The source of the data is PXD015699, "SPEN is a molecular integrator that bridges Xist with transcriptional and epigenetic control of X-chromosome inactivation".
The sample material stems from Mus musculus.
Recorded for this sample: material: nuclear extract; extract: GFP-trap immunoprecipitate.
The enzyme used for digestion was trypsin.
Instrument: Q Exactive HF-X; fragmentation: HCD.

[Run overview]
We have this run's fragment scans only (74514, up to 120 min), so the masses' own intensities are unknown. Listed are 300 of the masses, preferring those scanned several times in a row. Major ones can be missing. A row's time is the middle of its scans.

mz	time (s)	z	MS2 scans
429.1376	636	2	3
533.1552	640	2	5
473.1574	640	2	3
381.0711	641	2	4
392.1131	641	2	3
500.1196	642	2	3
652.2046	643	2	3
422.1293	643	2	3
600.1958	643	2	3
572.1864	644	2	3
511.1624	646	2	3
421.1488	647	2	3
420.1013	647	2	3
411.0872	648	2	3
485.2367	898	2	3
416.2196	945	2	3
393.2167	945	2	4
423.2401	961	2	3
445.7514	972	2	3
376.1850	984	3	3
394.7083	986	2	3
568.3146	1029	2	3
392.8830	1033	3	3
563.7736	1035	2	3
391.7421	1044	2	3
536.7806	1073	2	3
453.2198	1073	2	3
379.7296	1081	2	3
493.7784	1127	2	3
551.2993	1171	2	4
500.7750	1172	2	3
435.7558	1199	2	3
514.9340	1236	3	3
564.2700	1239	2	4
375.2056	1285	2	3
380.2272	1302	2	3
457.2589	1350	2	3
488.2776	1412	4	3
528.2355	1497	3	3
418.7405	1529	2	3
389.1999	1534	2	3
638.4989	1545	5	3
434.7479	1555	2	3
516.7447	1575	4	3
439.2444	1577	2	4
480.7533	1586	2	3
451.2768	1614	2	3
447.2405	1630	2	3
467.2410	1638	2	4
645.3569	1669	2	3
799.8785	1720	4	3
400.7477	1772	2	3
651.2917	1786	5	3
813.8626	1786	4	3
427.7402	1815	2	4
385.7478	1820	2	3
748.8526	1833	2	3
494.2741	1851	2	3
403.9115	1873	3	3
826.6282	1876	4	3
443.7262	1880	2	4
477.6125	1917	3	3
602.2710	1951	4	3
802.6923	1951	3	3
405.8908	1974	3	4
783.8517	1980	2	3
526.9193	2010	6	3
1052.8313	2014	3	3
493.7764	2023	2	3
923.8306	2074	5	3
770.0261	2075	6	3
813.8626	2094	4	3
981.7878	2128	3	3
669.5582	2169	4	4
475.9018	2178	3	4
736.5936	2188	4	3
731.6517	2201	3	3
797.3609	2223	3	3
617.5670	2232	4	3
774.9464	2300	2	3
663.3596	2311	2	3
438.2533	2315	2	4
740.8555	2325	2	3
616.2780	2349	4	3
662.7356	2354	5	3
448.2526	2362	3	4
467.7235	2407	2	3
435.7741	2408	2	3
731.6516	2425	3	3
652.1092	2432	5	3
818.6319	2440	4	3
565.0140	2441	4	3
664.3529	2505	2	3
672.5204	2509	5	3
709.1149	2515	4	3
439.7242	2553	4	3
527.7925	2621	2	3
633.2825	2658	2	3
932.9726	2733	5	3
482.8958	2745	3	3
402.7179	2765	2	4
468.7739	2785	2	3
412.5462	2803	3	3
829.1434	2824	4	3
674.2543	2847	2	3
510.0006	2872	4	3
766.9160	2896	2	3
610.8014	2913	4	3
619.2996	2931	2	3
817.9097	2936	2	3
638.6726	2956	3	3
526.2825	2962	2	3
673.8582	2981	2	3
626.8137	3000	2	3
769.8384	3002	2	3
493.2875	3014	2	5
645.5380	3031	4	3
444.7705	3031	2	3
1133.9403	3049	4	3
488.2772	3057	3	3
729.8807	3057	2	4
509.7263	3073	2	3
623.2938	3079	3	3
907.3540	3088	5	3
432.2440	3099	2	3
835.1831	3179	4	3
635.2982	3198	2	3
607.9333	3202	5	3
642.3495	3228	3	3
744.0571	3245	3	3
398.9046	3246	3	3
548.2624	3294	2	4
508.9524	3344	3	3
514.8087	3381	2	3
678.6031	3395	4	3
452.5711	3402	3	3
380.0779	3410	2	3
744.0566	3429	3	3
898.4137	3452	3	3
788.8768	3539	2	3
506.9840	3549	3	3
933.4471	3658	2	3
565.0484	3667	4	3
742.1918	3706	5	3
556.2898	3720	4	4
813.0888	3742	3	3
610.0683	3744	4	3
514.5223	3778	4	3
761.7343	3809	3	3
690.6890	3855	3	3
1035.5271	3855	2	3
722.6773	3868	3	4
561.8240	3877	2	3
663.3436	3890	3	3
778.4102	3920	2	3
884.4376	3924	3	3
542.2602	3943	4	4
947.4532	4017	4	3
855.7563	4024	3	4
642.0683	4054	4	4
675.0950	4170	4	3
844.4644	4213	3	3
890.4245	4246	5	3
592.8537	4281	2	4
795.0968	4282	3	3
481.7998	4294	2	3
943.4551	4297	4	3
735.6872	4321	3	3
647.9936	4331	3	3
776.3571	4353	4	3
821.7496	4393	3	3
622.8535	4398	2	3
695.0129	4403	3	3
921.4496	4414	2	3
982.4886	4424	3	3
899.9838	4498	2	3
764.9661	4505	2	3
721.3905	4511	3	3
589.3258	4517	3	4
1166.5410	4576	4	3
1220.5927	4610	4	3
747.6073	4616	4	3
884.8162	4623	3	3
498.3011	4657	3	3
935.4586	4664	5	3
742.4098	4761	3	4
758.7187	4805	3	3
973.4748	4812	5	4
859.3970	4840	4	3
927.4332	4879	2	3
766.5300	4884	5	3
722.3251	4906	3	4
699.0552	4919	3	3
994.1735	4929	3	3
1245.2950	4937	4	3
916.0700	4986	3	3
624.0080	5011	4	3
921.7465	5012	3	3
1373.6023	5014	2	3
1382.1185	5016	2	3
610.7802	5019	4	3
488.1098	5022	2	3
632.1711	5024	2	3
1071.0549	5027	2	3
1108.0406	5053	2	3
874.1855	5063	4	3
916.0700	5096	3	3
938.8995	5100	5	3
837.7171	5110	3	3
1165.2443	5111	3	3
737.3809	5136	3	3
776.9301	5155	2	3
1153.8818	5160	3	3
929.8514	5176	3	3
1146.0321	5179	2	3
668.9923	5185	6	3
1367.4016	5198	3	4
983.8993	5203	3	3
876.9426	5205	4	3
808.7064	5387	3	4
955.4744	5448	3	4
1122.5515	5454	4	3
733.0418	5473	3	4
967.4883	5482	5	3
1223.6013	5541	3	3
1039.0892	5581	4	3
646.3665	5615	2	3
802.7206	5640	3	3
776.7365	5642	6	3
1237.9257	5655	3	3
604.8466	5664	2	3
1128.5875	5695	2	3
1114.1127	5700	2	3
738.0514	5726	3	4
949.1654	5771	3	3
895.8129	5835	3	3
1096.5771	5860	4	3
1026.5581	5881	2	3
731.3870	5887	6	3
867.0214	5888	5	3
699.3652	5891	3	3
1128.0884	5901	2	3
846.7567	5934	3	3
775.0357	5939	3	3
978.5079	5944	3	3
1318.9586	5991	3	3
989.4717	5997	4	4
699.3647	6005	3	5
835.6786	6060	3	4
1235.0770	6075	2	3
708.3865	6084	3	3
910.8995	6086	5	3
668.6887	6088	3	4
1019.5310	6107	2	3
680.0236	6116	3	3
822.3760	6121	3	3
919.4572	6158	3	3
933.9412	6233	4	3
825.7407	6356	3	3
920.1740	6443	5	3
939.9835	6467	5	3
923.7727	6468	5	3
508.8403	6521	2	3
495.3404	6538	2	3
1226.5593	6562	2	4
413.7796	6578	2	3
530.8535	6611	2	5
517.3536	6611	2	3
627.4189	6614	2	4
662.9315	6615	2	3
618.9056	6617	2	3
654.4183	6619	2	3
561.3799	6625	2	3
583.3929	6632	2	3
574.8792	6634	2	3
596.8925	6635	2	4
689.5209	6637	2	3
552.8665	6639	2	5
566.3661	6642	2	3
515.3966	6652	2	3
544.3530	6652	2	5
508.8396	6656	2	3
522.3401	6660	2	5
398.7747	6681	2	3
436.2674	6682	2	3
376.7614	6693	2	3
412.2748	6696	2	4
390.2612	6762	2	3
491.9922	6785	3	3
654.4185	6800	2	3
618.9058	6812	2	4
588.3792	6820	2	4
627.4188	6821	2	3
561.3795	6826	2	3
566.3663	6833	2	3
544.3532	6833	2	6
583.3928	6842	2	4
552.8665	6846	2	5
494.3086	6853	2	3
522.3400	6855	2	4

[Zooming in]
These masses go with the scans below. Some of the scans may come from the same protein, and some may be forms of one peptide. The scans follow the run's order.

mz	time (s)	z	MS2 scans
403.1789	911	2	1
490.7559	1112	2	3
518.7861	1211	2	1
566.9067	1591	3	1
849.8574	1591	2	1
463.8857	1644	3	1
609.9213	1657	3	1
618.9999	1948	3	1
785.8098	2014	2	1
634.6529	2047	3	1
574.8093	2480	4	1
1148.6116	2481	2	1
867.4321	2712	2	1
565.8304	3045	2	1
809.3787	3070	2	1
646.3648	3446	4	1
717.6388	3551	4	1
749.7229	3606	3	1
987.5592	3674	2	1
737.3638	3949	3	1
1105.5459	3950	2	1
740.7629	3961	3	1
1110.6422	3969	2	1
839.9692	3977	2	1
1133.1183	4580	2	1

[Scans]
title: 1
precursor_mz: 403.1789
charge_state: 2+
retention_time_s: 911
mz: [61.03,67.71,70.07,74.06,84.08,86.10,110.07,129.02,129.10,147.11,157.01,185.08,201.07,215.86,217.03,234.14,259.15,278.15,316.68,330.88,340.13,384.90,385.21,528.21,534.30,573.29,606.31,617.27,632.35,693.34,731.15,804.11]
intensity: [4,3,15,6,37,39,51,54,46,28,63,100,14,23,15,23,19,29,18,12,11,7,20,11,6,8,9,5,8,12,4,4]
Rank 1: TSHSDMK
Match probability: 0.90
From: Transcriptional repressor p66 alpha (Gatad2a, Q8CHY6)
Peak labels: {"y(1)": 147.11, "y(2)": 278.15, "y(5)": 617.27, "b(5)": 528.21, "y(1)-H2O": 129.10, "a(1)": 74.06, "imm K-NH3": 84.08, "imm H": 110.07}

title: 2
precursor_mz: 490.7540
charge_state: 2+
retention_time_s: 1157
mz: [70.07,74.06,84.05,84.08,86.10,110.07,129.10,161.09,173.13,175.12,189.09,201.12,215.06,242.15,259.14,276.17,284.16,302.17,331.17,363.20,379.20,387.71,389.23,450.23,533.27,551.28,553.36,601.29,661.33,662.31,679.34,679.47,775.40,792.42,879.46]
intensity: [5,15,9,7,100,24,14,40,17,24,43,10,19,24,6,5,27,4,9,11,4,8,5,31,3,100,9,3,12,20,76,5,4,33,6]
Rank 1: TSLQTSSTR
Match probability: 0.99
From: Transcriptional repressor p66 alpha (Gatad2a, Q8CHY6)
Peak labels: {"y(1)": 175.12, "y(2)": 276.17, "y(3)": 363.20, "y(4)": 450.23, "y(5)": 551.28, "y(6)": 679.34, "y(7)": 792.42, "y(8)": 879.46, "b(2)": 189.09, "b(3)": 302.17, "y(2)-NH3": 259.14, "y(5)-H2O": 533.27, "y(6)-H2O": 661.33, "y(6)-NH3": 662.31, "y(6)-H2O 2+": 331.17, "y(7)-NH3": 775.40, "y(7)-H2O 2+": 387.71, "b(3)-H2O": 284.16, "b(6)-NH3": 601.29, "a(1)": 74.06, "a(2)": 161.09, "int(SL-CO)": 173.13, "int(SL)": 201.12, "int(LQ)": 242.15, "imm Q-NH3": 84.05, "imm L/I": 86.10}

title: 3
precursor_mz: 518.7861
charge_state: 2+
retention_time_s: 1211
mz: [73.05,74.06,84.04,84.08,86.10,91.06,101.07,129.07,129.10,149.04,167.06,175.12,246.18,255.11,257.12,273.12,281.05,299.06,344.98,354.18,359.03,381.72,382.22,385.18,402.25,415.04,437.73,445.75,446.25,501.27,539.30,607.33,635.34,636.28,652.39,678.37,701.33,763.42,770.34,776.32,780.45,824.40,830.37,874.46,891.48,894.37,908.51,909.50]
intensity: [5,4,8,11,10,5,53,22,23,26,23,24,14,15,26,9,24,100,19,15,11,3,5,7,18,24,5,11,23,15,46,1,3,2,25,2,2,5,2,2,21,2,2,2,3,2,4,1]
Rank 1: GAQQIHNIR
Match probability: 0.99
From: a variant or close relative of Transcriptional repressor p66 alpha (Gatad2a, Q8CHY6)
Peak labels: {"y(1)": 175.12, "y(3)": 402.25, "y(4)": 539.30, "y(5)": 652.39, "y(6)": 780.45, "y(7)": 908.51, "b(2)": 129.07, "b(3)": 257.12, "y(6)-NH3": 763.42, "y(6)-NH3 2+": 382.22, "y(7)-NH3": 891.48, "y(7)-NH3 2+": 446.25, "a(2)": 101.07, "imm Q-NH3": 84.04, "imm L/I": 86.10}

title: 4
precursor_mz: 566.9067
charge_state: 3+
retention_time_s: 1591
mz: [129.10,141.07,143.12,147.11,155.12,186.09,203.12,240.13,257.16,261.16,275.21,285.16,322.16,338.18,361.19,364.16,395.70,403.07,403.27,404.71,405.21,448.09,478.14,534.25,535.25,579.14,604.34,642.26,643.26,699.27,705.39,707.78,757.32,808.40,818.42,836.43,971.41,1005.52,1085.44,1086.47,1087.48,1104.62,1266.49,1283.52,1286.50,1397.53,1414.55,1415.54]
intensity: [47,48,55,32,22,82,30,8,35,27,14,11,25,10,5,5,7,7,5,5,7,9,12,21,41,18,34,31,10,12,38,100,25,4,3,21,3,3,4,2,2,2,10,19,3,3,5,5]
Rank 1: GGAVMCE[Dehydrated]NCM[Oxidation]TSNQKK
Match probability: 0.80
Could also be: another sequence or form [0.20]
From: Transcriptional repressor p66 alpha (Gatad2a, Q8CHY6), if the peptide is right
Peak labels: {"y(1)": 147.11, "y(2)": 275.21, "y(3)": 403.27, "y(5)": 604.34, "y(6)": 705.39, "y(11)": 1283.52, "y(11) 2+": 642.26, "y(12)": 1414.55, "y(12) 2+": 707.78, "y(13) 2+": 757.32, "b(3)": 186.09, "b(4)": 285.16, "y(1)-H2O": 129.10, "y(11)-NH3": 1266.49, "y(12)-NH3": 1397.53, "y(12)-NH3 2+": 699.27, "a(4)": 257.16, "y(12) iso1": 1415.54}

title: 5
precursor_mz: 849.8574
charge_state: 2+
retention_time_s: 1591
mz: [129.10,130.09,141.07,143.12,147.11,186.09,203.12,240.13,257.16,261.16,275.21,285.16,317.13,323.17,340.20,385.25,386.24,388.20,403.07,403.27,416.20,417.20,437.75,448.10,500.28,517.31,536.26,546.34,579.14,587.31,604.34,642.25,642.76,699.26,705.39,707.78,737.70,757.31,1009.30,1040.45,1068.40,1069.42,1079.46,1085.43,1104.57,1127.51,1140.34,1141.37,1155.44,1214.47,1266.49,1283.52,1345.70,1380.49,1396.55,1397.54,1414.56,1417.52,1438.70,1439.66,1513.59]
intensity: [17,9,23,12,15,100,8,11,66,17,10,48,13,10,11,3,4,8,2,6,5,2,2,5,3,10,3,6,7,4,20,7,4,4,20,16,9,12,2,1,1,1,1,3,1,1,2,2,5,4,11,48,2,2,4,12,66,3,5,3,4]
Rank 1: GGAVMCE[Dehydrated]NCM[Oxidation]TSNQKK
Match probability: 0.85
Could also be: another sequence or form [0.15]
From: Transcriptional repressor p66 alpha (Gatad2a, Q8CHY6)
Peak labels: {"y(1)": 147.11, "y(2)": 275.21, "y(3)": 403.27, "y(4)": 517.31, "y(5)": 604.34, "y(6)": 705.39, "y(11)": 1283.52, "y(12)": 1414.56, "y(12) 2+": 707.78, "y(13) 2+": 757.31, "b(3)": 186.09, "b(4)": 285.16, "b(5)": 416.20, "y(1)-H2O": 129.10, "y(1)-NH3": 130.09, "y(3)-H2O": 385.25, "y(3)-NH3": 386.24, "y(5)-NH3": 587.31, "y(11)-NH3": 1266.49, "y(12)-H2O": 1396.55, "y(12)-NH3": 1397.54, "y(12)-NH3 2+": 699.26, "a(4)": 257.16, "a(5)": 388.20}

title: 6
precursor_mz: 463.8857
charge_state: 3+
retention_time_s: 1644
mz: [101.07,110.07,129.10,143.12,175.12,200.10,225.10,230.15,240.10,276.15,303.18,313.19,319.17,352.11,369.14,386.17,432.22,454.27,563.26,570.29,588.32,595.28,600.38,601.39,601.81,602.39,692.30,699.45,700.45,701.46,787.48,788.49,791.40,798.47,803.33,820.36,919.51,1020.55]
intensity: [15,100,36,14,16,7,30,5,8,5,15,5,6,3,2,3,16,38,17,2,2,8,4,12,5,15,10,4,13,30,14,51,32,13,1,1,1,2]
Rank 1: ALQQEQEMEQR
Match probability: 0.90
From: Transcriptional repressor p66 alpha (Gatad2a, Q8CHY6)
Peak labels: {"y(1)": 175.12, "y(2)": 303.18, "y(3)": 432.22, "y(4)": 563.26, "y(5)": 692.30, "y(6)": 820.36, "b(3)": 313.19, "b(5)": 570.29, "y(6)-NH3": 803.33, "imm Q": 101.07}

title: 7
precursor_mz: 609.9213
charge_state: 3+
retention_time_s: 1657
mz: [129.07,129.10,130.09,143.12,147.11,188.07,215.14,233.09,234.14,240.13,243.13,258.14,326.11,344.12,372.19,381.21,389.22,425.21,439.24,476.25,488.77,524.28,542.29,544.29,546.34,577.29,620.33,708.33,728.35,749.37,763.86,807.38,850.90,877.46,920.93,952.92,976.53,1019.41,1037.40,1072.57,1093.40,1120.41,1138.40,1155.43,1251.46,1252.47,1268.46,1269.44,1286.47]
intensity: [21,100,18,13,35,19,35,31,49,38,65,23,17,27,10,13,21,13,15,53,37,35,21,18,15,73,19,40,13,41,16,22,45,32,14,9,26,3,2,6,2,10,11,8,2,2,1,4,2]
Rank 1: EKGGAVM[Oxidation]CE[Dehydrated]NCMTSNQK
Match probability: 0.65
Could also be: EKGGAVMCE[Dehydrated]NCM[Oxidation]TSNQK [0.15]; another sequence or form [0.20]
The fragments leave the site open.
From: Transcriptional repressor p66 alpha (Gatad2a, Q8CHY6), if the peptide is right
Peak labels, taking the likeliest candidate: {"y(1)": 147.11, "y(3)": 389.22, "y(4)": 476.25, "y(5)": 577.29, "y(6)": 708.33, "y(11)": 1286.47, "b(2)": 258.14, "b(4)": 372.19, "b(6)": 542.29, "b(11)": 1120.41, "b(12)": 1251.46, "y(1)-H2O": 129.10, "y(1)-NH3": 130.09, "y(11)-H2O": 1268.46, "y(11)-NH3": 1269.44, "b(2)-H2O": 240.13, "b(5)-H2O": 425.21, "b(6)-H2O": 524.28, "b(12) iso1": 1252.47}

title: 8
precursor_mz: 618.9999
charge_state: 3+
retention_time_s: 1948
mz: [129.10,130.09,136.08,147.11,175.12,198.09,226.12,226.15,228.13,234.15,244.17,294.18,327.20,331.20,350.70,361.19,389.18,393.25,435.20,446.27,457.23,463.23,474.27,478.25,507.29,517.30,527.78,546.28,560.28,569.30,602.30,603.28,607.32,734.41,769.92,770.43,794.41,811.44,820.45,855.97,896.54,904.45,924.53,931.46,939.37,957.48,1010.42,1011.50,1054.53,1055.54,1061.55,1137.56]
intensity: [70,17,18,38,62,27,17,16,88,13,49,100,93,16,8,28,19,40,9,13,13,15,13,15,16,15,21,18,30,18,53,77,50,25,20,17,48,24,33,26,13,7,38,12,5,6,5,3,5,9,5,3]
Rank 1: GSATAPR[Methyl]GVLHTFSQSPK
Match probability: 0.85
Could also be: another sequence or form [0.15]
From: Transcriptional repressor p66 alpha (Gatad2a, Q8CHY6)
Peak labels: {"y(1)": 147.11, "y(2)": 244.17, "y(3)": 331.20, "y(5)": 546.28, "y(7)": 794.41, "y(8)": 931.46, "y(13) 2+": 734.41, "y(14) 2+": 769.92, "y(15) 2+": 820.45, "y(16) 2+": 855.97, "b(9)": 811.44, "b(10)": 924.53, "y(1)-H2O": 129.10, "y(1)-NH3": 130.09, "y(2)-H2O": 226.15, "y(8)-H2O 2+": 457.23, "b(3)-H2O": 198.09, "a(10)": 896.54}

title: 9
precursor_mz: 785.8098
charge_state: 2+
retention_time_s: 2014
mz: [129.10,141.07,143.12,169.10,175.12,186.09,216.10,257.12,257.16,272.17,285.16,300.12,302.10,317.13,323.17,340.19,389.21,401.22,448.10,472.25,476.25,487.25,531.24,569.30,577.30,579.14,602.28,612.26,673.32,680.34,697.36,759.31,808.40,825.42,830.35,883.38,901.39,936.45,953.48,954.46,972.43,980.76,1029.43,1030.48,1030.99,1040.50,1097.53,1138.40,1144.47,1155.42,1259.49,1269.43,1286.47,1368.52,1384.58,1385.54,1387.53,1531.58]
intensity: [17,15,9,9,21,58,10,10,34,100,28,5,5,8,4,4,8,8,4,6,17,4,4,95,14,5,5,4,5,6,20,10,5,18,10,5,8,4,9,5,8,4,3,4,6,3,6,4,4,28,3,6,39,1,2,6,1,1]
Rank 1: GGAVMCE[Dehydrated]NCM[Oxidation]TSNQK
Match probability: 0.35
Could also be: another sequence or form [0.65]
From: Transcriptional repressor p66 alpha (Gatad2a, Q8CHY6), if the peptide is right
Peak labels: {"y(3)": 389.21, "y(4)": 476.25, "y(5)": 577.30, "y(10)": 1155.42, "y(11)": 1286.47, "y(12)": 1385.54, "b(3)": 186.09, "b(4)": 285.16, "y(1)-H2O": 129.10, "y(2)-H2O": 257.16, "y(10)-NH3": 1138.40, "y(11)-NH3": 1269.43}

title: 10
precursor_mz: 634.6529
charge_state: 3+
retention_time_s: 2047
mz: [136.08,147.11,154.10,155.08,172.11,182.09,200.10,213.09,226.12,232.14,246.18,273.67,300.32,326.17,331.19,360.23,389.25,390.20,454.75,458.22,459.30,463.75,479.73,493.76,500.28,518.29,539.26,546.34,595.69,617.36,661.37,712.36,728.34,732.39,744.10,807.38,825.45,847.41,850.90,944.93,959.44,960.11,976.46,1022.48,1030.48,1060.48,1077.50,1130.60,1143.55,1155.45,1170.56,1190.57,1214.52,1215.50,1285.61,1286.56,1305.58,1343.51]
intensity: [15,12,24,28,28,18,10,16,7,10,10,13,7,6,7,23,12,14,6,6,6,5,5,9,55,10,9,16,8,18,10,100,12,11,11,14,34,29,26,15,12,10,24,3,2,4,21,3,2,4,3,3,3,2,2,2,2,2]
Rank 1: RTLEPDLTEDDVENKK
Match probability: 0.99
From: Transcriptional repressor p66 alpha (Gatad2a, Q8CHY6)
Peak labels: {"y(1)": 147.11, "y(3)": 389.25, "y(4)": 518.29, "y(5)": 617.36, "y(6)": 732.39, "y(7)": 847.41, "y(8)": 976.46, "y(9)": 1077.50, "y(9) 2+": 539.26, "b(4)": 500.28, "b(6)": 712.36, "b(7)": 825.45, "b(8) 2+": 463.75, "b(10)": 1170.56, "y(8)-H2O 2+": 479.73, "y(9)-NH3": 1060.48, "b(8)-H2O 2+": 454.75, "int(PD)": 213.09, "int(PDL)": 326.17}

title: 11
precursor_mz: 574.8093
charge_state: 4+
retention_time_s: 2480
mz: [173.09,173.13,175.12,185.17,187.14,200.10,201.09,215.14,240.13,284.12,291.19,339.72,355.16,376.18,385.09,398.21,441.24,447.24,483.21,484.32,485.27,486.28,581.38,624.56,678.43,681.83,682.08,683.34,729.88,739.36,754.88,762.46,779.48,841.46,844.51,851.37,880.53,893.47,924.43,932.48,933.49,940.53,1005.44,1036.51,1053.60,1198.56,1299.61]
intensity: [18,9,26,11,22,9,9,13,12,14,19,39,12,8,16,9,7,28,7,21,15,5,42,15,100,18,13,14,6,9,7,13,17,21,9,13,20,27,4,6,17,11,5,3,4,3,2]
Rank 1: EATAQKPTASSGSTVTTPPPLVR
Match probability: 0.90
From: Transcriptional repressor p66 alpha (Gatad2a, Q8CHY6)
Peak labels: {"y(1)": 175.12, "y(4)": 484.32, "y(5)": 581.38, "y(5) 2+": 291.19, "y(6)": 678.43, "y(6) 2+": 339.72, "y(7)": 779.48, "y(8)": 880.53, "b(2)": 201.09, "y(7)-NH3": 762.46, "b(3)-H2O": 284.12, "b(4)-H2O": 355.16, "b(5)-H2O": 483.21, "b(13)-H2O": 1198.56, "b(14)-H2O": 1299.61, "a(2)": 173.09, "int(AQ)": 200.10}

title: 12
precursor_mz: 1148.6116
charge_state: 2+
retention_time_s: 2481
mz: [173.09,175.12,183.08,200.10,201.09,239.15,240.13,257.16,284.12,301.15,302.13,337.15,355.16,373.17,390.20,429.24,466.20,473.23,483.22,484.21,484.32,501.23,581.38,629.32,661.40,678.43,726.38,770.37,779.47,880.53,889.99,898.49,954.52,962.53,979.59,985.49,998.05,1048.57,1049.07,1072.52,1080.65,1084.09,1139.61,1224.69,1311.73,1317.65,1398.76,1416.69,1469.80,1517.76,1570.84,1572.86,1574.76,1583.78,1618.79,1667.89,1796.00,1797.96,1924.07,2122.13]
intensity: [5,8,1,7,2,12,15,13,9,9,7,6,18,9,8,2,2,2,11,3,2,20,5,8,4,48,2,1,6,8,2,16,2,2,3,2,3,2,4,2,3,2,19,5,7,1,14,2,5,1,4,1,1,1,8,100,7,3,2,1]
The same neutral mass as scan 11, in a different charge state and at about the same time. The peaks in common include scan 11's b(2), y(1), y(4), y(5), y(6), y(7) and y(8).
Rank 1: EATAQKPTASSGSTVTTPPPLVR
Match probability: 0.99
From: Transcriptional repressor p66 alpha (Gatad2a, Q8CHY6)
Peak labels: {"y(1)": 175.12, "y(4)": 484.32, "y(5)": 581.38, "y(6)": 678.43, "y(7)": 779.47, "y(8)": 880.53, "y(9)": 979.59, "y(10)": 1080.65, "y(12)": 1224.69, "y(13)": 1311.73, "y(14)": 1398.76, "y(15)": 1469.80, "y(16)": 1570.84, "y(17)": 1667.89, "y(18)": 1796.00, "y(18) 2+": 898.49, "y(19)": 1924.07, "y(19) 2+": 962.53, "y(20) 2+": 998.05, "y(21) 2+": 1048.57, "y(22) 2+": 1084.09, "b(2)": 201.09, "b(3)": 302.13, "b(4)": 373.17, "b(5)": 501.23, "b(6)": 629.32, "b(7)": 726.38, "b(10)": 985.49, "b(11)": 1072.52, "b(14)": 1317.65, "b(15)": 1416.69, "b(16)": 1517.76, "b(17)": 1618.79, "b(22)": 2122.13, "y(2)-NH3": 257.16, "y(6)-NH3": 661.40, "y(18)-NH3 2+": 889.99, "b(2)-H2O": 183.08, "b(3)-H2O": 284.12, "b(4)-H2O": 355.16, "b(5)-H2O": 483.22, "a(2)": 173.09, "a(5)": 473.23, "prec-H2O 2+": 1139.61, "int(AQ)": 200.10, "int(TAQ)": 301.15, "int(TAQK)": 429.24, "y(21) 2+ iso1": 1049.07}

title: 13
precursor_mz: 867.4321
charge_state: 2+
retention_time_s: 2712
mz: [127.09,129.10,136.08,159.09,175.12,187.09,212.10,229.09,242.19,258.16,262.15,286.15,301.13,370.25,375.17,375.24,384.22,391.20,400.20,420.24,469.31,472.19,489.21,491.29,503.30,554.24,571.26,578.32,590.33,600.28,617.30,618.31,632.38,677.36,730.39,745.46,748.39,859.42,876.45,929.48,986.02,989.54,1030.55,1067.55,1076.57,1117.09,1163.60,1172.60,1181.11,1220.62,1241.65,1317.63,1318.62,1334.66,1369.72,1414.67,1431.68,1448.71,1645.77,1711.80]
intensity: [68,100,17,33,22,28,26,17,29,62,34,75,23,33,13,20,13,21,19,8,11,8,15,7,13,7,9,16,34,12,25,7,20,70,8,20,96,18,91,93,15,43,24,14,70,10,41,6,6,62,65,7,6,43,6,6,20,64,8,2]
Rank 1: VWNNGSSLQASSQLSR
Match probability: 0.99
From: Transcriptional repressor p66 alpha (Gatad2a, Q8CHY6)
Peak labels: {"y(1)": 175.12, "y(2)": 262.15, "y(3)": 375.24, "y(4)": 503.30, "y(5)": 590.33, "y(6)": 677.36, "y(7)": 748.39, "y(8)": 876.45, "y(9)": 989.54, "y(10)": 1076.57, "y(11)": 1163.60, "y(12)": 1220.62, "y(13)": 1334.66, "y(14)": 1448.71, "b(2)": 286.15, "b(3)": 400.20, "b(5)": 571.26, "y(7)-H2O": 730.39, "y(8)-NH3": 859.42, "y(13)-NH3": 1317.63, "y(14)-NH3": 1431.68, "b(5)-NH3": 554.24, "a(2)": 258.16, "int(NN)": 229.09, "int(WN)": 301.13, "int(WNNG)": 472.19, "imm W": 159.09}

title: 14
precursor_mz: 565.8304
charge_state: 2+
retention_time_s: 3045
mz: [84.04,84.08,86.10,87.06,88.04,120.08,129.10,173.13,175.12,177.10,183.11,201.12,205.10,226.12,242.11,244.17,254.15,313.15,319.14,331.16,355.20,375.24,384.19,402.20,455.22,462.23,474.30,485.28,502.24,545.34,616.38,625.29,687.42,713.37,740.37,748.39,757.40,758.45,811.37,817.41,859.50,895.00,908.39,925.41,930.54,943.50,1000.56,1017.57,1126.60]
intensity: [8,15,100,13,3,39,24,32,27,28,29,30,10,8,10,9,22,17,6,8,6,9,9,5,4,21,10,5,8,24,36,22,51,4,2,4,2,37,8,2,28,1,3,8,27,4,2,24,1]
Rank 1: ISATAAAAVLSR
Match probability: 0.99
From: Transcriptional repressor p66 alpha (Gatad2a, Q8CHY6)
Peak labels: {"y(1)": 175.12, "y(3)": 375.24, "y(4)": 474.30, "y(5)": 545.34, "y(6)": 616.38, "y(7)": 687.42, "y(8)": 758.45, "y(9)": 859.50, "y(10)": 930.54, "y(11)": 1017.57, "b(2)": 201.12, "b(2)-H2O": 183.11, "b(3)-H2O": 254.15, "b(4)-H2O": 355.20, "a(2)": 173.13, "a(3)": 244.17, "int(SATA)": 331.16, "imm L/I": 86.10}

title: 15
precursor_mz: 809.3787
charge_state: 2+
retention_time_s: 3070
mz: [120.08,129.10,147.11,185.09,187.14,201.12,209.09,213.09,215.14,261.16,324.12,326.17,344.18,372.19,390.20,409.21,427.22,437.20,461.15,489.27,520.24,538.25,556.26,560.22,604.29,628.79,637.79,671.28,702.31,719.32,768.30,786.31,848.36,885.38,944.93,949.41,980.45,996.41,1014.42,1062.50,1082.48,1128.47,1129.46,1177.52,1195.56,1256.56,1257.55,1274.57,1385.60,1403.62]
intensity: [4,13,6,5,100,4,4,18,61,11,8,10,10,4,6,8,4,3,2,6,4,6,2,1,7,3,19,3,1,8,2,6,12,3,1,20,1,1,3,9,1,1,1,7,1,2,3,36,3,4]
Rank 1: TLEPDLTEDDVENK
Match probability: 0.99
From: Transcriptional repressor p66 alpha (Gatad2a, Q8CHY6)
Peak labels: {"y(1)": 147.11, "y(2)": 261.16, "y(3)": 390.20, "y(4)": 489.27, "y(5)": 604.29, "y(6)": 719.32, "y(7)": 848.36, "y(8)": 949.41, "y(9)": 1062.50, "y(10)": 1177.52, "y(11)": 1274.57, "y(11) 2+": 637.79, "y(12)": 1403.62, "y(12) 2+": 702.31, "b(2)": 215.14, "b(3)": 344.18, "b(5)": 556.26, "y(1)-H2O": 129.10, "y(3)-H2O": 372.19, "y(11)-H2O": 1256.56, "y(11)-NH3": 1257.55, "y(11)-H2O 2+": 628.79, "y(12)-H2O": 1385.60, "b(3)-H2O": 326.17, "b(5)-H2O": 538.25, "a(2)": 187.14, "int(PD-CO)": 185.09, "int(PD)": 213.09, "int(PDLT)": 427.22, "int(TEDD)": 461.15}

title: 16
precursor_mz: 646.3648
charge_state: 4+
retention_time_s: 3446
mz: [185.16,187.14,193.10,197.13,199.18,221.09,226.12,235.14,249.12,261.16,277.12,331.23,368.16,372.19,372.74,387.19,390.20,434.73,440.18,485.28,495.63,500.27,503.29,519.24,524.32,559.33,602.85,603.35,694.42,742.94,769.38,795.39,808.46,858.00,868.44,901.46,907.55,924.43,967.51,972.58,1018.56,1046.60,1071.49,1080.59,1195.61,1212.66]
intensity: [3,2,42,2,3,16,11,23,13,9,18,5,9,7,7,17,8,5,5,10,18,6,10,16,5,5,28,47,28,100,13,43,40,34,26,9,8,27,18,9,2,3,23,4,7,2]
Rank 1: LGPQASSQVVMPPLVR[Methyl]GAQIHNIR
Match probability: 0.30
Could also be: another sequence or form [0.70]
From: Transcriptional repressor p66 alpha (Gatad2a, Q8CHY6), if the peptide is right
Peak labels: {"y(12) 2+": 694.42, "y(13) 2+": 742.94, "y(13) 3+": 495.63, "y(14) 2+": 808.46, "y(15) 2+": 858.00, "b(8)": 769.38, "b(12)": 1195.61}

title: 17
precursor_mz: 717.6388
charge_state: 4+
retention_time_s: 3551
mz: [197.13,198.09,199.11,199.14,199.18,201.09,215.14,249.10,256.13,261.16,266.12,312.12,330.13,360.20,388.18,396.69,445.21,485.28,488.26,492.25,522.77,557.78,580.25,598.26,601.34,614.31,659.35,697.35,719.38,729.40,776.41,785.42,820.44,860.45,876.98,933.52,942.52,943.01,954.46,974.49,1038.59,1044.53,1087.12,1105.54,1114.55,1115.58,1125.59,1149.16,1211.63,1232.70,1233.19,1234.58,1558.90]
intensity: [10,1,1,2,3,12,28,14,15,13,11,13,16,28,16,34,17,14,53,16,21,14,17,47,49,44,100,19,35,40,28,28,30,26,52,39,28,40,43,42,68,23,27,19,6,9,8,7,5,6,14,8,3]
Rank 1: QHSSTGPPPLLLAPR[Methyl]ASVPSMQIQGQR
Match probability: 0.80
Could also be: another sequence or form [0.20]
From: Transcriptional repressor p66 alpha (Gatad2a, Q8CHY6), if the peptide is right
Peak labels: {"y(3)": 360.20, "y(4)": 488.26, "y(5)": 601.34, "y(6)": 729.40, "y(9)": 1044.53, "y(9) 2+": 522.77, "y(15) 2+": 820.44, "y(16) 2+": 876.98, "y(17) 2+": 933.52, "y(19) 2+": 1038.59, "y(20) 2+": 1087.12, "b(2)": 266.12, "b(6)": 598.26, "b(8) 2+": 396.69, "b(9) 2+": 445.21, "b(11)": 1115.58, "y(14)-NH3 2+": 776.41, "b(2)-NH3": 249.10, "b(6)-H2O": 580.25, "b(8)-NH3 2+": 388.18, "int(VP)": 197.13, "int(TGP)": 256.13}

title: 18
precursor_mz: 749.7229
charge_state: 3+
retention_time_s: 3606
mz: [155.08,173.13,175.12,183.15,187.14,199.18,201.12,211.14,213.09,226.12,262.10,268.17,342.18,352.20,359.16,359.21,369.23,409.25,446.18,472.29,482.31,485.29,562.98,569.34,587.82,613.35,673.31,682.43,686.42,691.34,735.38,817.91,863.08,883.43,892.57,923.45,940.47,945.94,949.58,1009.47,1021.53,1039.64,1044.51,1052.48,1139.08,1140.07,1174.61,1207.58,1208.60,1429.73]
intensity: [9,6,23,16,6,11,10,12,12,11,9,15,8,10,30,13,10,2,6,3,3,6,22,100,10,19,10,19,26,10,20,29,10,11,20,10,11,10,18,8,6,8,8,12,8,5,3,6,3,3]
Rank 1: TSSAVDRQREYLLDMIPPR
Match probability: 0.60
Could also be: another sequence or form [0.40]
From: Transcriptional repressor p66 alpha (Gatad2a, Q8CHY6), if the peptide is right
Peak labels: {"y(1)": 175.12, "y(3)": 369.23, "y(4)": 482.31, "y(5)": 613.35, "b(14) 2+": 817.91, "b(15) 2+": 883.43, "y(3)-NH3": 352.20, "y(17)-NH3 2+": 1021.53}

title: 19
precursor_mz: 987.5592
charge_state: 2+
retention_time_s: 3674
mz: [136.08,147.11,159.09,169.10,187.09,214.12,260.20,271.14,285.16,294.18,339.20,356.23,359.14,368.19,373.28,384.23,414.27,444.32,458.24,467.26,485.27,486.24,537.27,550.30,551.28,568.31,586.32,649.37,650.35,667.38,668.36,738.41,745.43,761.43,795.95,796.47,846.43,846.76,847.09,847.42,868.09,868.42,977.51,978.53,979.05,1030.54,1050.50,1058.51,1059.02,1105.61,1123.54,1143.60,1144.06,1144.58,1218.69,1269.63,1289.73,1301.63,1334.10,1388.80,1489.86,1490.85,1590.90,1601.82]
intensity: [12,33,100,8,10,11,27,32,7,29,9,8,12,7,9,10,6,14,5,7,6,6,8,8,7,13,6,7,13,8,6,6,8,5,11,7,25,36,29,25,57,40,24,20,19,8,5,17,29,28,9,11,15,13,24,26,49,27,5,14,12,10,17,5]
Rank 1: VNGLTTVALKDTSTEALLK
Match probability: 0.99
From: Transcriptional repressor p66 alpha (Gatad2a, Q8CHY6)
Peak labels: {"y(1)": 147.11, "y(2)": 260.20, "y(3)": 373.28, "y(4)": 444.32, "y(9)": 977.51, "y(10)": 1105.61, "y(11)": 1218.69, "y(12)": 1289.73, "y(13)": 1388.80, "y(14)": 1489.86, "y(14) 2+": 745.43, "y(15)": 1590.90, "y(15) 2+": 795.95, "b(2)": 214.12, "b(3)": 271.14, "b(4)": 384.23, "b(5)": 485.27, "b(6)": 586.32, "b(5)-H2O": 467.26, "b(6)-H2O": 568.31, "b(7)-H2O": 667.38, "b(7)-NH3": 668.36, "b(8)-H2O": 738.41, "a(4)": 356.23, "prec-NH3 2+": 979.05, "int(NGL)": 285.16}

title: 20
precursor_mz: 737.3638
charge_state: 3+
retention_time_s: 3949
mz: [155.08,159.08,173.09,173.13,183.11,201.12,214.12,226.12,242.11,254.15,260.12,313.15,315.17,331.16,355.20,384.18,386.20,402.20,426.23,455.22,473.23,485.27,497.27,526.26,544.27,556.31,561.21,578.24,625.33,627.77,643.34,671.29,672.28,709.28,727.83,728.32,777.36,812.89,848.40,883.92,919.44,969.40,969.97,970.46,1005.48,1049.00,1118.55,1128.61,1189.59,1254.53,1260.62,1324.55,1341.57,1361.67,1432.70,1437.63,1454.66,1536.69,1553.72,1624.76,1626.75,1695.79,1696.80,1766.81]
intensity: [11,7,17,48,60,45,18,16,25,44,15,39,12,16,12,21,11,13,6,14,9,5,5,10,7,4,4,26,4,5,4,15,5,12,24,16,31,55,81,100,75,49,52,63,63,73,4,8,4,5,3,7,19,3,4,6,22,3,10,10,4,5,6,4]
Rank 1: not identified

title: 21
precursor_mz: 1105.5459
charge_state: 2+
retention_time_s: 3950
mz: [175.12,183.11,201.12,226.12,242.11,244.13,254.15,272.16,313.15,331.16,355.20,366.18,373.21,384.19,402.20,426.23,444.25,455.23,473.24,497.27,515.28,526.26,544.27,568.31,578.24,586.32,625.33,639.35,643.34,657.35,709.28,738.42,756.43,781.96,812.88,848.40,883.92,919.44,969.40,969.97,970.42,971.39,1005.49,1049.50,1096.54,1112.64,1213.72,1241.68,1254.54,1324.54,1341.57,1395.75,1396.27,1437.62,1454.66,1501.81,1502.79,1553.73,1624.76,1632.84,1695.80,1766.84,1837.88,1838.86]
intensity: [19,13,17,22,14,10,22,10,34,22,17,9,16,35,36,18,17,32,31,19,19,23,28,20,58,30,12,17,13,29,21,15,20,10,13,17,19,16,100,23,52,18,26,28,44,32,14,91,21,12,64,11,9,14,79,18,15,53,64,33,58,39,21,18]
Rank 1: none found

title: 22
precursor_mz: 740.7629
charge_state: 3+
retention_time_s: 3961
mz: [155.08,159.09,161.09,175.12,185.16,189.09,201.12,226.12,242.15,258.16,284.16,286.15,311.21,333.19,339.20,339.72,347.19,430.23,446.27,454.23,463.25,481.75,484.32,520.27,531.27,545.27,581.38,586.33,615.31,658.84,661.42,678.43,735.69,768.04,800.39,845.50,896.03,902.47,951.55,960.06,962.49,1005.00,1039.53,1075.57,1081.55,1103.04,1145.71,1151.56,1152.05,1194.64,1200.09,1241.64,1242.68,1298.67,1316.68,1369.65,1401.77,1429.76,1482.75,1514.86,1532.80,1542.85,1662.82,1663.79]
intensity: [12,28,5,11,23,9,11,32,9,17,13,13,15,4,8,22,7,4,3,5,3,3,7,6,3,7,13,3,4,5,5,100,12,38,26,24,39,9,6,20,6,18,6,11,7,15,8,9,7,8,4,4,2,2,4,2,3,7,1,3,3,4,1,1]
Rank 1: TSLQTSSTRIPGSIIPPPLVR
Match probability: 0.99
From: Transcriptional repressor p66 alpha (Gatad2a, Q8CHY6)
Peak labels: {"y(1)": 175.12, "y(4)": 484.32, "y(5)": 581.38, "y(6)": 678.43, "y(6) 2+": 339.72, "y(11)": 1145.71, "y(16) 2+": 845.50, "y(17) 2+": 896.03, "y(18) 2+": 960.06, "b(2)": 189.09, "b(4)": 430.23, "b(9)": 962.49, "b(9) 2+": 481.75, "b(10)": 1075.57, "b(13)": 1316.68, "b(13) 2+": 658.84, "b(14)": 1429.76, "b(15)": 1542.85, "b(3)-H2O": 284.16, "b(13)-H2O": 1298.67, "a(2)": 161.09, "a(14)": 1401.77, "a(15)": 1514.86, "int(PG)": 155.08, "int(SL)": 201.12, "int(LQ)": 242.15}

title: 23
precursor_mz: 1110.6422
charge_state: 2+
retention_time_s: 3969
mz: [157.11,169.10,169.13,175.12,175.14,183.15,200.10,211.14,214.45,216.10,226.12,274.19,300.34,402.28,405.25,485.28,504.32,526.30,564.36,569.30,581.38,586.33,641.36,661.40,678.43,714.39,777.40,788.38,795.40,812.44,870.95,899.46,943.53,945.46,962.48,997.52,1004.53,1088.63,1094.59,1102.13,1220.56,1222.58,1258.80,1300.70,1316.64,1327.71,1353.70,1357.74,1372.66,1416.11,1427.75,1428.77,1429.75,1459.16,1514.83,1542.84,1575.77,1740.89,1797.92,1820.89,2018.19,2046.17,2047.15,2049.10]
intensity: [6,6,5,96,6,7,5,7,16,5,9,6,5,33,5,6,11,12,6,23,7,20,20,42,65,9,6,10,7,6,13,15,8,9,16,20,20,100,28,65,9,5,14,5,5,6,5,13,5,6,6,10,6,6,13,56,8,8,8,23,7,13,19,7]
The same neutral mass as scan 22, at another charge and at about the same time. The peaks in common include that scan's b(9), b(14), b(15), y(1), y(5) and y(6).
Rank 1: TSLQTSSTRIPGSIIPPPLVR
Match probability: 0.90
From: Transcriptional repressor p66 alpha (Gatad2a, Q8CHY6)
Peak labels: {"y(1)": 175.12, "y(2)": 274.19, "y(5)": 581.38, "y(6)": 678.43, "y(12)": 1258.80, "b(9)": 962.48, "b(14)": 1429.75, "b(15)": 1542.84, "b(20)": 2046.17, "y(1)-H2O": 157.11, "y(5)-NH3": 564.36, "y(6)-NH3": 661.40, "b(8)-H2O": 788.38, "b(9)-NH3": 945.46, "prec-NH3 2+": 1102.13, "int(IP-CO)": 183.15, "int(IP)": 211.14, "int(IPPP)": 405.25, "int(PPPLV)": 504.32}

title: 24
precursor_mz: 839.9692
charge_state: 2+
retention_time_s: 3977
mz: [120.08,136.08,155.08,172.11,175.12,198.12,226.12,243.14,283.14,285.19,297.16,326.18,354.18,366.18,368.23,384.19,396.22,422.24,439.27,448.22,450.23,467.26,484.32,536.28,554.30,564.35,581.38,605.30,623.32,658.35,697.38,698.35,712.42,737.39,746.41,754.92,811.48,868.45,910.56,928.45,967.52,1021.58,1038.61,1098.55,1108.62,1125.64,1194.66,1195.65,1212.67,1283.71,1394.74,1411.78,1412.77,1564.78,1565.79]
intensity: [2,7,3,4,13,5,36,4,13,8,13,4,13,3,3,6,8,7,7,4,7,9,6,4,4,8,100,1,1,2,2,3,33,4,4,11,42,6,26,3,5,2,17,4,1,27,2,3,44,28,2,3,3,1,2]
Rank 1: LGPQASSQVVMPPLVR
Match probability: 0.99
From: Transcriptional repressor p66 alpha (Gatad2a, Q8CHY6)
Peak labels: {"y(1)": 175.12, "y(4)": 484.32, "y(5)": 581.38, "y(6)": 712.42, "y(7)": 811.48, "y(8)": 910.56, "y(9)": 1038.61, "y(10)": 1125.64, "y(11)": 1212.67, "y(12)": 1283.71, "y(13)": 1411.78, "y(14) 2+": 754.92, "b(4)": 396.22, "b(5)": 467.26, "b(6)": 554.30, "b(9)": 868.45, "b(10)": 967.52, "y(5)-NH3": 564.35, "y(9)-NH3": 1021.58, "y(10)-NH3": 1108.62, "y(11)-H2O": 1194.66, "y(11)-NH3": 1195.65, "y(13)-NH3": 1394.74, "b(5)-NH3": 450.23, "b(6)-H2O": 536.28, "b(7)-H2O": 623.32, "a(4)": 368.23, "a(5)": 439.27, "int(GP)": 155.08, "int(PQ-CO)": 198.12, "int(PQ)": 226.12, "int(GPQ)": 283.14, "int(PQA)": 297.16, "int(GPQA)": 354.18, "int(PQAS)": 384.19, "y(13) iso1": 1412.77}

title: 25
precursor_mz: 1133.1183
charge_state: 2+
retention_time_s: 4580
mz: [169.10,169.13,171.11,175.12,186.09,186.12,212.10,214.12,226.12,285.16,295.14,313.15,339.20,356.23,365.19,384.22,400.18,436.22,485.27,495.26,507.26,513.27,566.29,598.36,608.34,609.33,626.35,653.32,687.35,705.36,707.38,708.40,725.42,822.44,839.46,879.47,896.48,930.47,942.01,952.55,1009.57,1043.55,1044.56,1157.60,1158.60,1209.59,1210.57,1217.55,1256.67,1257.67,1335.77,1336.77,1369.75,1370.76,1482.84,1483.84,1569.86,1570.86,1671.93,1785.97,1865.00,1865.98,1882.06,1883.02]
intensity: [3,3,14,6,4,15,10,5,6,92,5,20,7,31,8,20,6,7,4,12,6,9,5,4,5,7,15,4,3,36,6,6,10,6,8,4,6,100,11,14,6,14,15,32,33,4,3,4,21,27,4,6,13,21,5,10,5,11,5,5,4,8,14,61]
Rank 1: VANVPNTSLLVNIPQPTAASMK
Match probability: 0.99
From: Transcriptional repressor p66 alpha (Gatad2a, Q8CHY6)
Peak labels: {"y(3)": 365.19, "y(4)": 436.22, "y(5)": 507.26, "y(7)": 705.36, "y(9)": 930.47, "y(10)": 1043.55, "y(11)": 1157.60, "y(12)": 1256.67, "y(13)": 1369.75, "y(14)": 1482.84, "y(15)": 1569.86, "b(2)": 171.11, "b(3)": 285.16, "b(4)": 384.22, "b(9)": 896.48, "b(10)": 1009.57, "b(13)": 1335.77, "y(7)-H2O": 687.35, "y(18)-NH3": 1865.00, "a(4)": 356.23, "int(AN)": 186.09, "int(NV-CO)": 186.12, "int(PN)": 212.10, "int(NV)": 214.12, "int(PQ)": 226.12, "int(PNT-H2O)": 295.14, "int(PNT)": 313.15, "int(IPQ)": 339.20, "int(PNTS)": 400.18, "int(PQPTA)": 495.26, "int(PNTSL)": 513.27, "int(PQPTAA)": 566.29, "int(PNTSLL)": 626.35, "y(10) iso1": 1044.56, "y(11) iso1": 1158.60, "y(12) iso1": 1257.67, "y(13) iso1": 1370.76}

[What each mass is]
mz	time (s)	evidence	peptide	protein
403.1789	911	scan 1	TSHSDMK	Gatad2a
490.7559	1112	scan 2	TSLQTSSTR	Gatad2a
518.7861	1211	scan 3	GAQQIHNIR	a variant or close relative of Gatad2a
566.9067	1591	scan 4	GGAVMCE[Dehydrated]NCM[Oxidation]TSNQKK (uncertain)	Gatad2a, if the peptide is right
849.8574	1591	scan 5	GGAVMCE[Dehydrated]NCM[Oxidation]TSNQKK	Gatad2a
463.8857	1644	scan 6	ALQQEQEMEQR	Gatad2a
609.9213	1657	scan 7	EKGGAVM[Oxidation]CE[Dehydrated]NCMTSNQK (uncertain)	Gatad2a, if the peptide is right
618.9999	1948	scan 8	GSATAPR[Methyl]GVLHTFSQSPK	Gatad2a
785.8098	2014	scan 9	GGAVMCE[Dehydrated]NCM[Oxidation]TSNQK (only a guess)	Gatad2a, if the peptide is right
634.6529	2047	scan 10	RTLEPDLTEDDVENKK	Gatad2a
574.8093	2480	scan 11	EATAQKPTASSGSTVTTPPPLVR	Gatad2a
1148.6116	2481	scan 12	EATAQKPTASSGSTVTTPPPLVR	Gatad2a
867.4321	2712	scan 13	VWNNGSSLQASSQLSR	Gatad2a
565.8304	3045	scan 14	ISATAAAAVLSR	Gatad2a
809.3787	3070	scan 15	TLEPDLTEDDVENK	Gatad2a
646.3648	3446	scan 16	LGPQASSQVVMPPLVR[Methyl]GAQIHNIR (only a guess)	Gatad2a, if the peptide is right
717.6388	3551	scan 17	QHSSTGPPPLLLAPR[Methyl]ASVPSMQIQGQR (uncertain)	Gatad2a, if the peptide is right
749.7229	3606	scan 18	TSSAVDRQREYLLDMIPPR (uncertain)	Gatad2a, if the peptide is right
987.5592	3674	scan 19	VNGLTTVALKDTSTEALLK	Gatad2a
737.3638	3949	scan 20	unknown	-
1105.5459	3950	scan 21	unknown	-
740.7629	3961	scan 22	TSLQTSSTRIPGSIIPPPLVR	Gatad2a
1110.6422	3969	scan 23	TSLQTSSTRIPGSIIPPPLVR	Gatad2a
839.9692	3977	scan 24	LGPQASSQVVMPPLVR	Gatad2a
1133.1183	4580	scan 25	VANVPNTSLLVNIPQPTAASMK	Gatad2a

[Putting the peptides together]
- Scans 1, 2, 3, 5, 6, 8, 10, 11, 12, 13, 14, 15, 19, 22, 23, 24 and 25: 15 peptides of Transcriptional repressor p66 alpha (Gatad2a, Q8CHY6) or of its close relatives. Scans 4, 7, 9, 16, 17 and 18 may belong here too.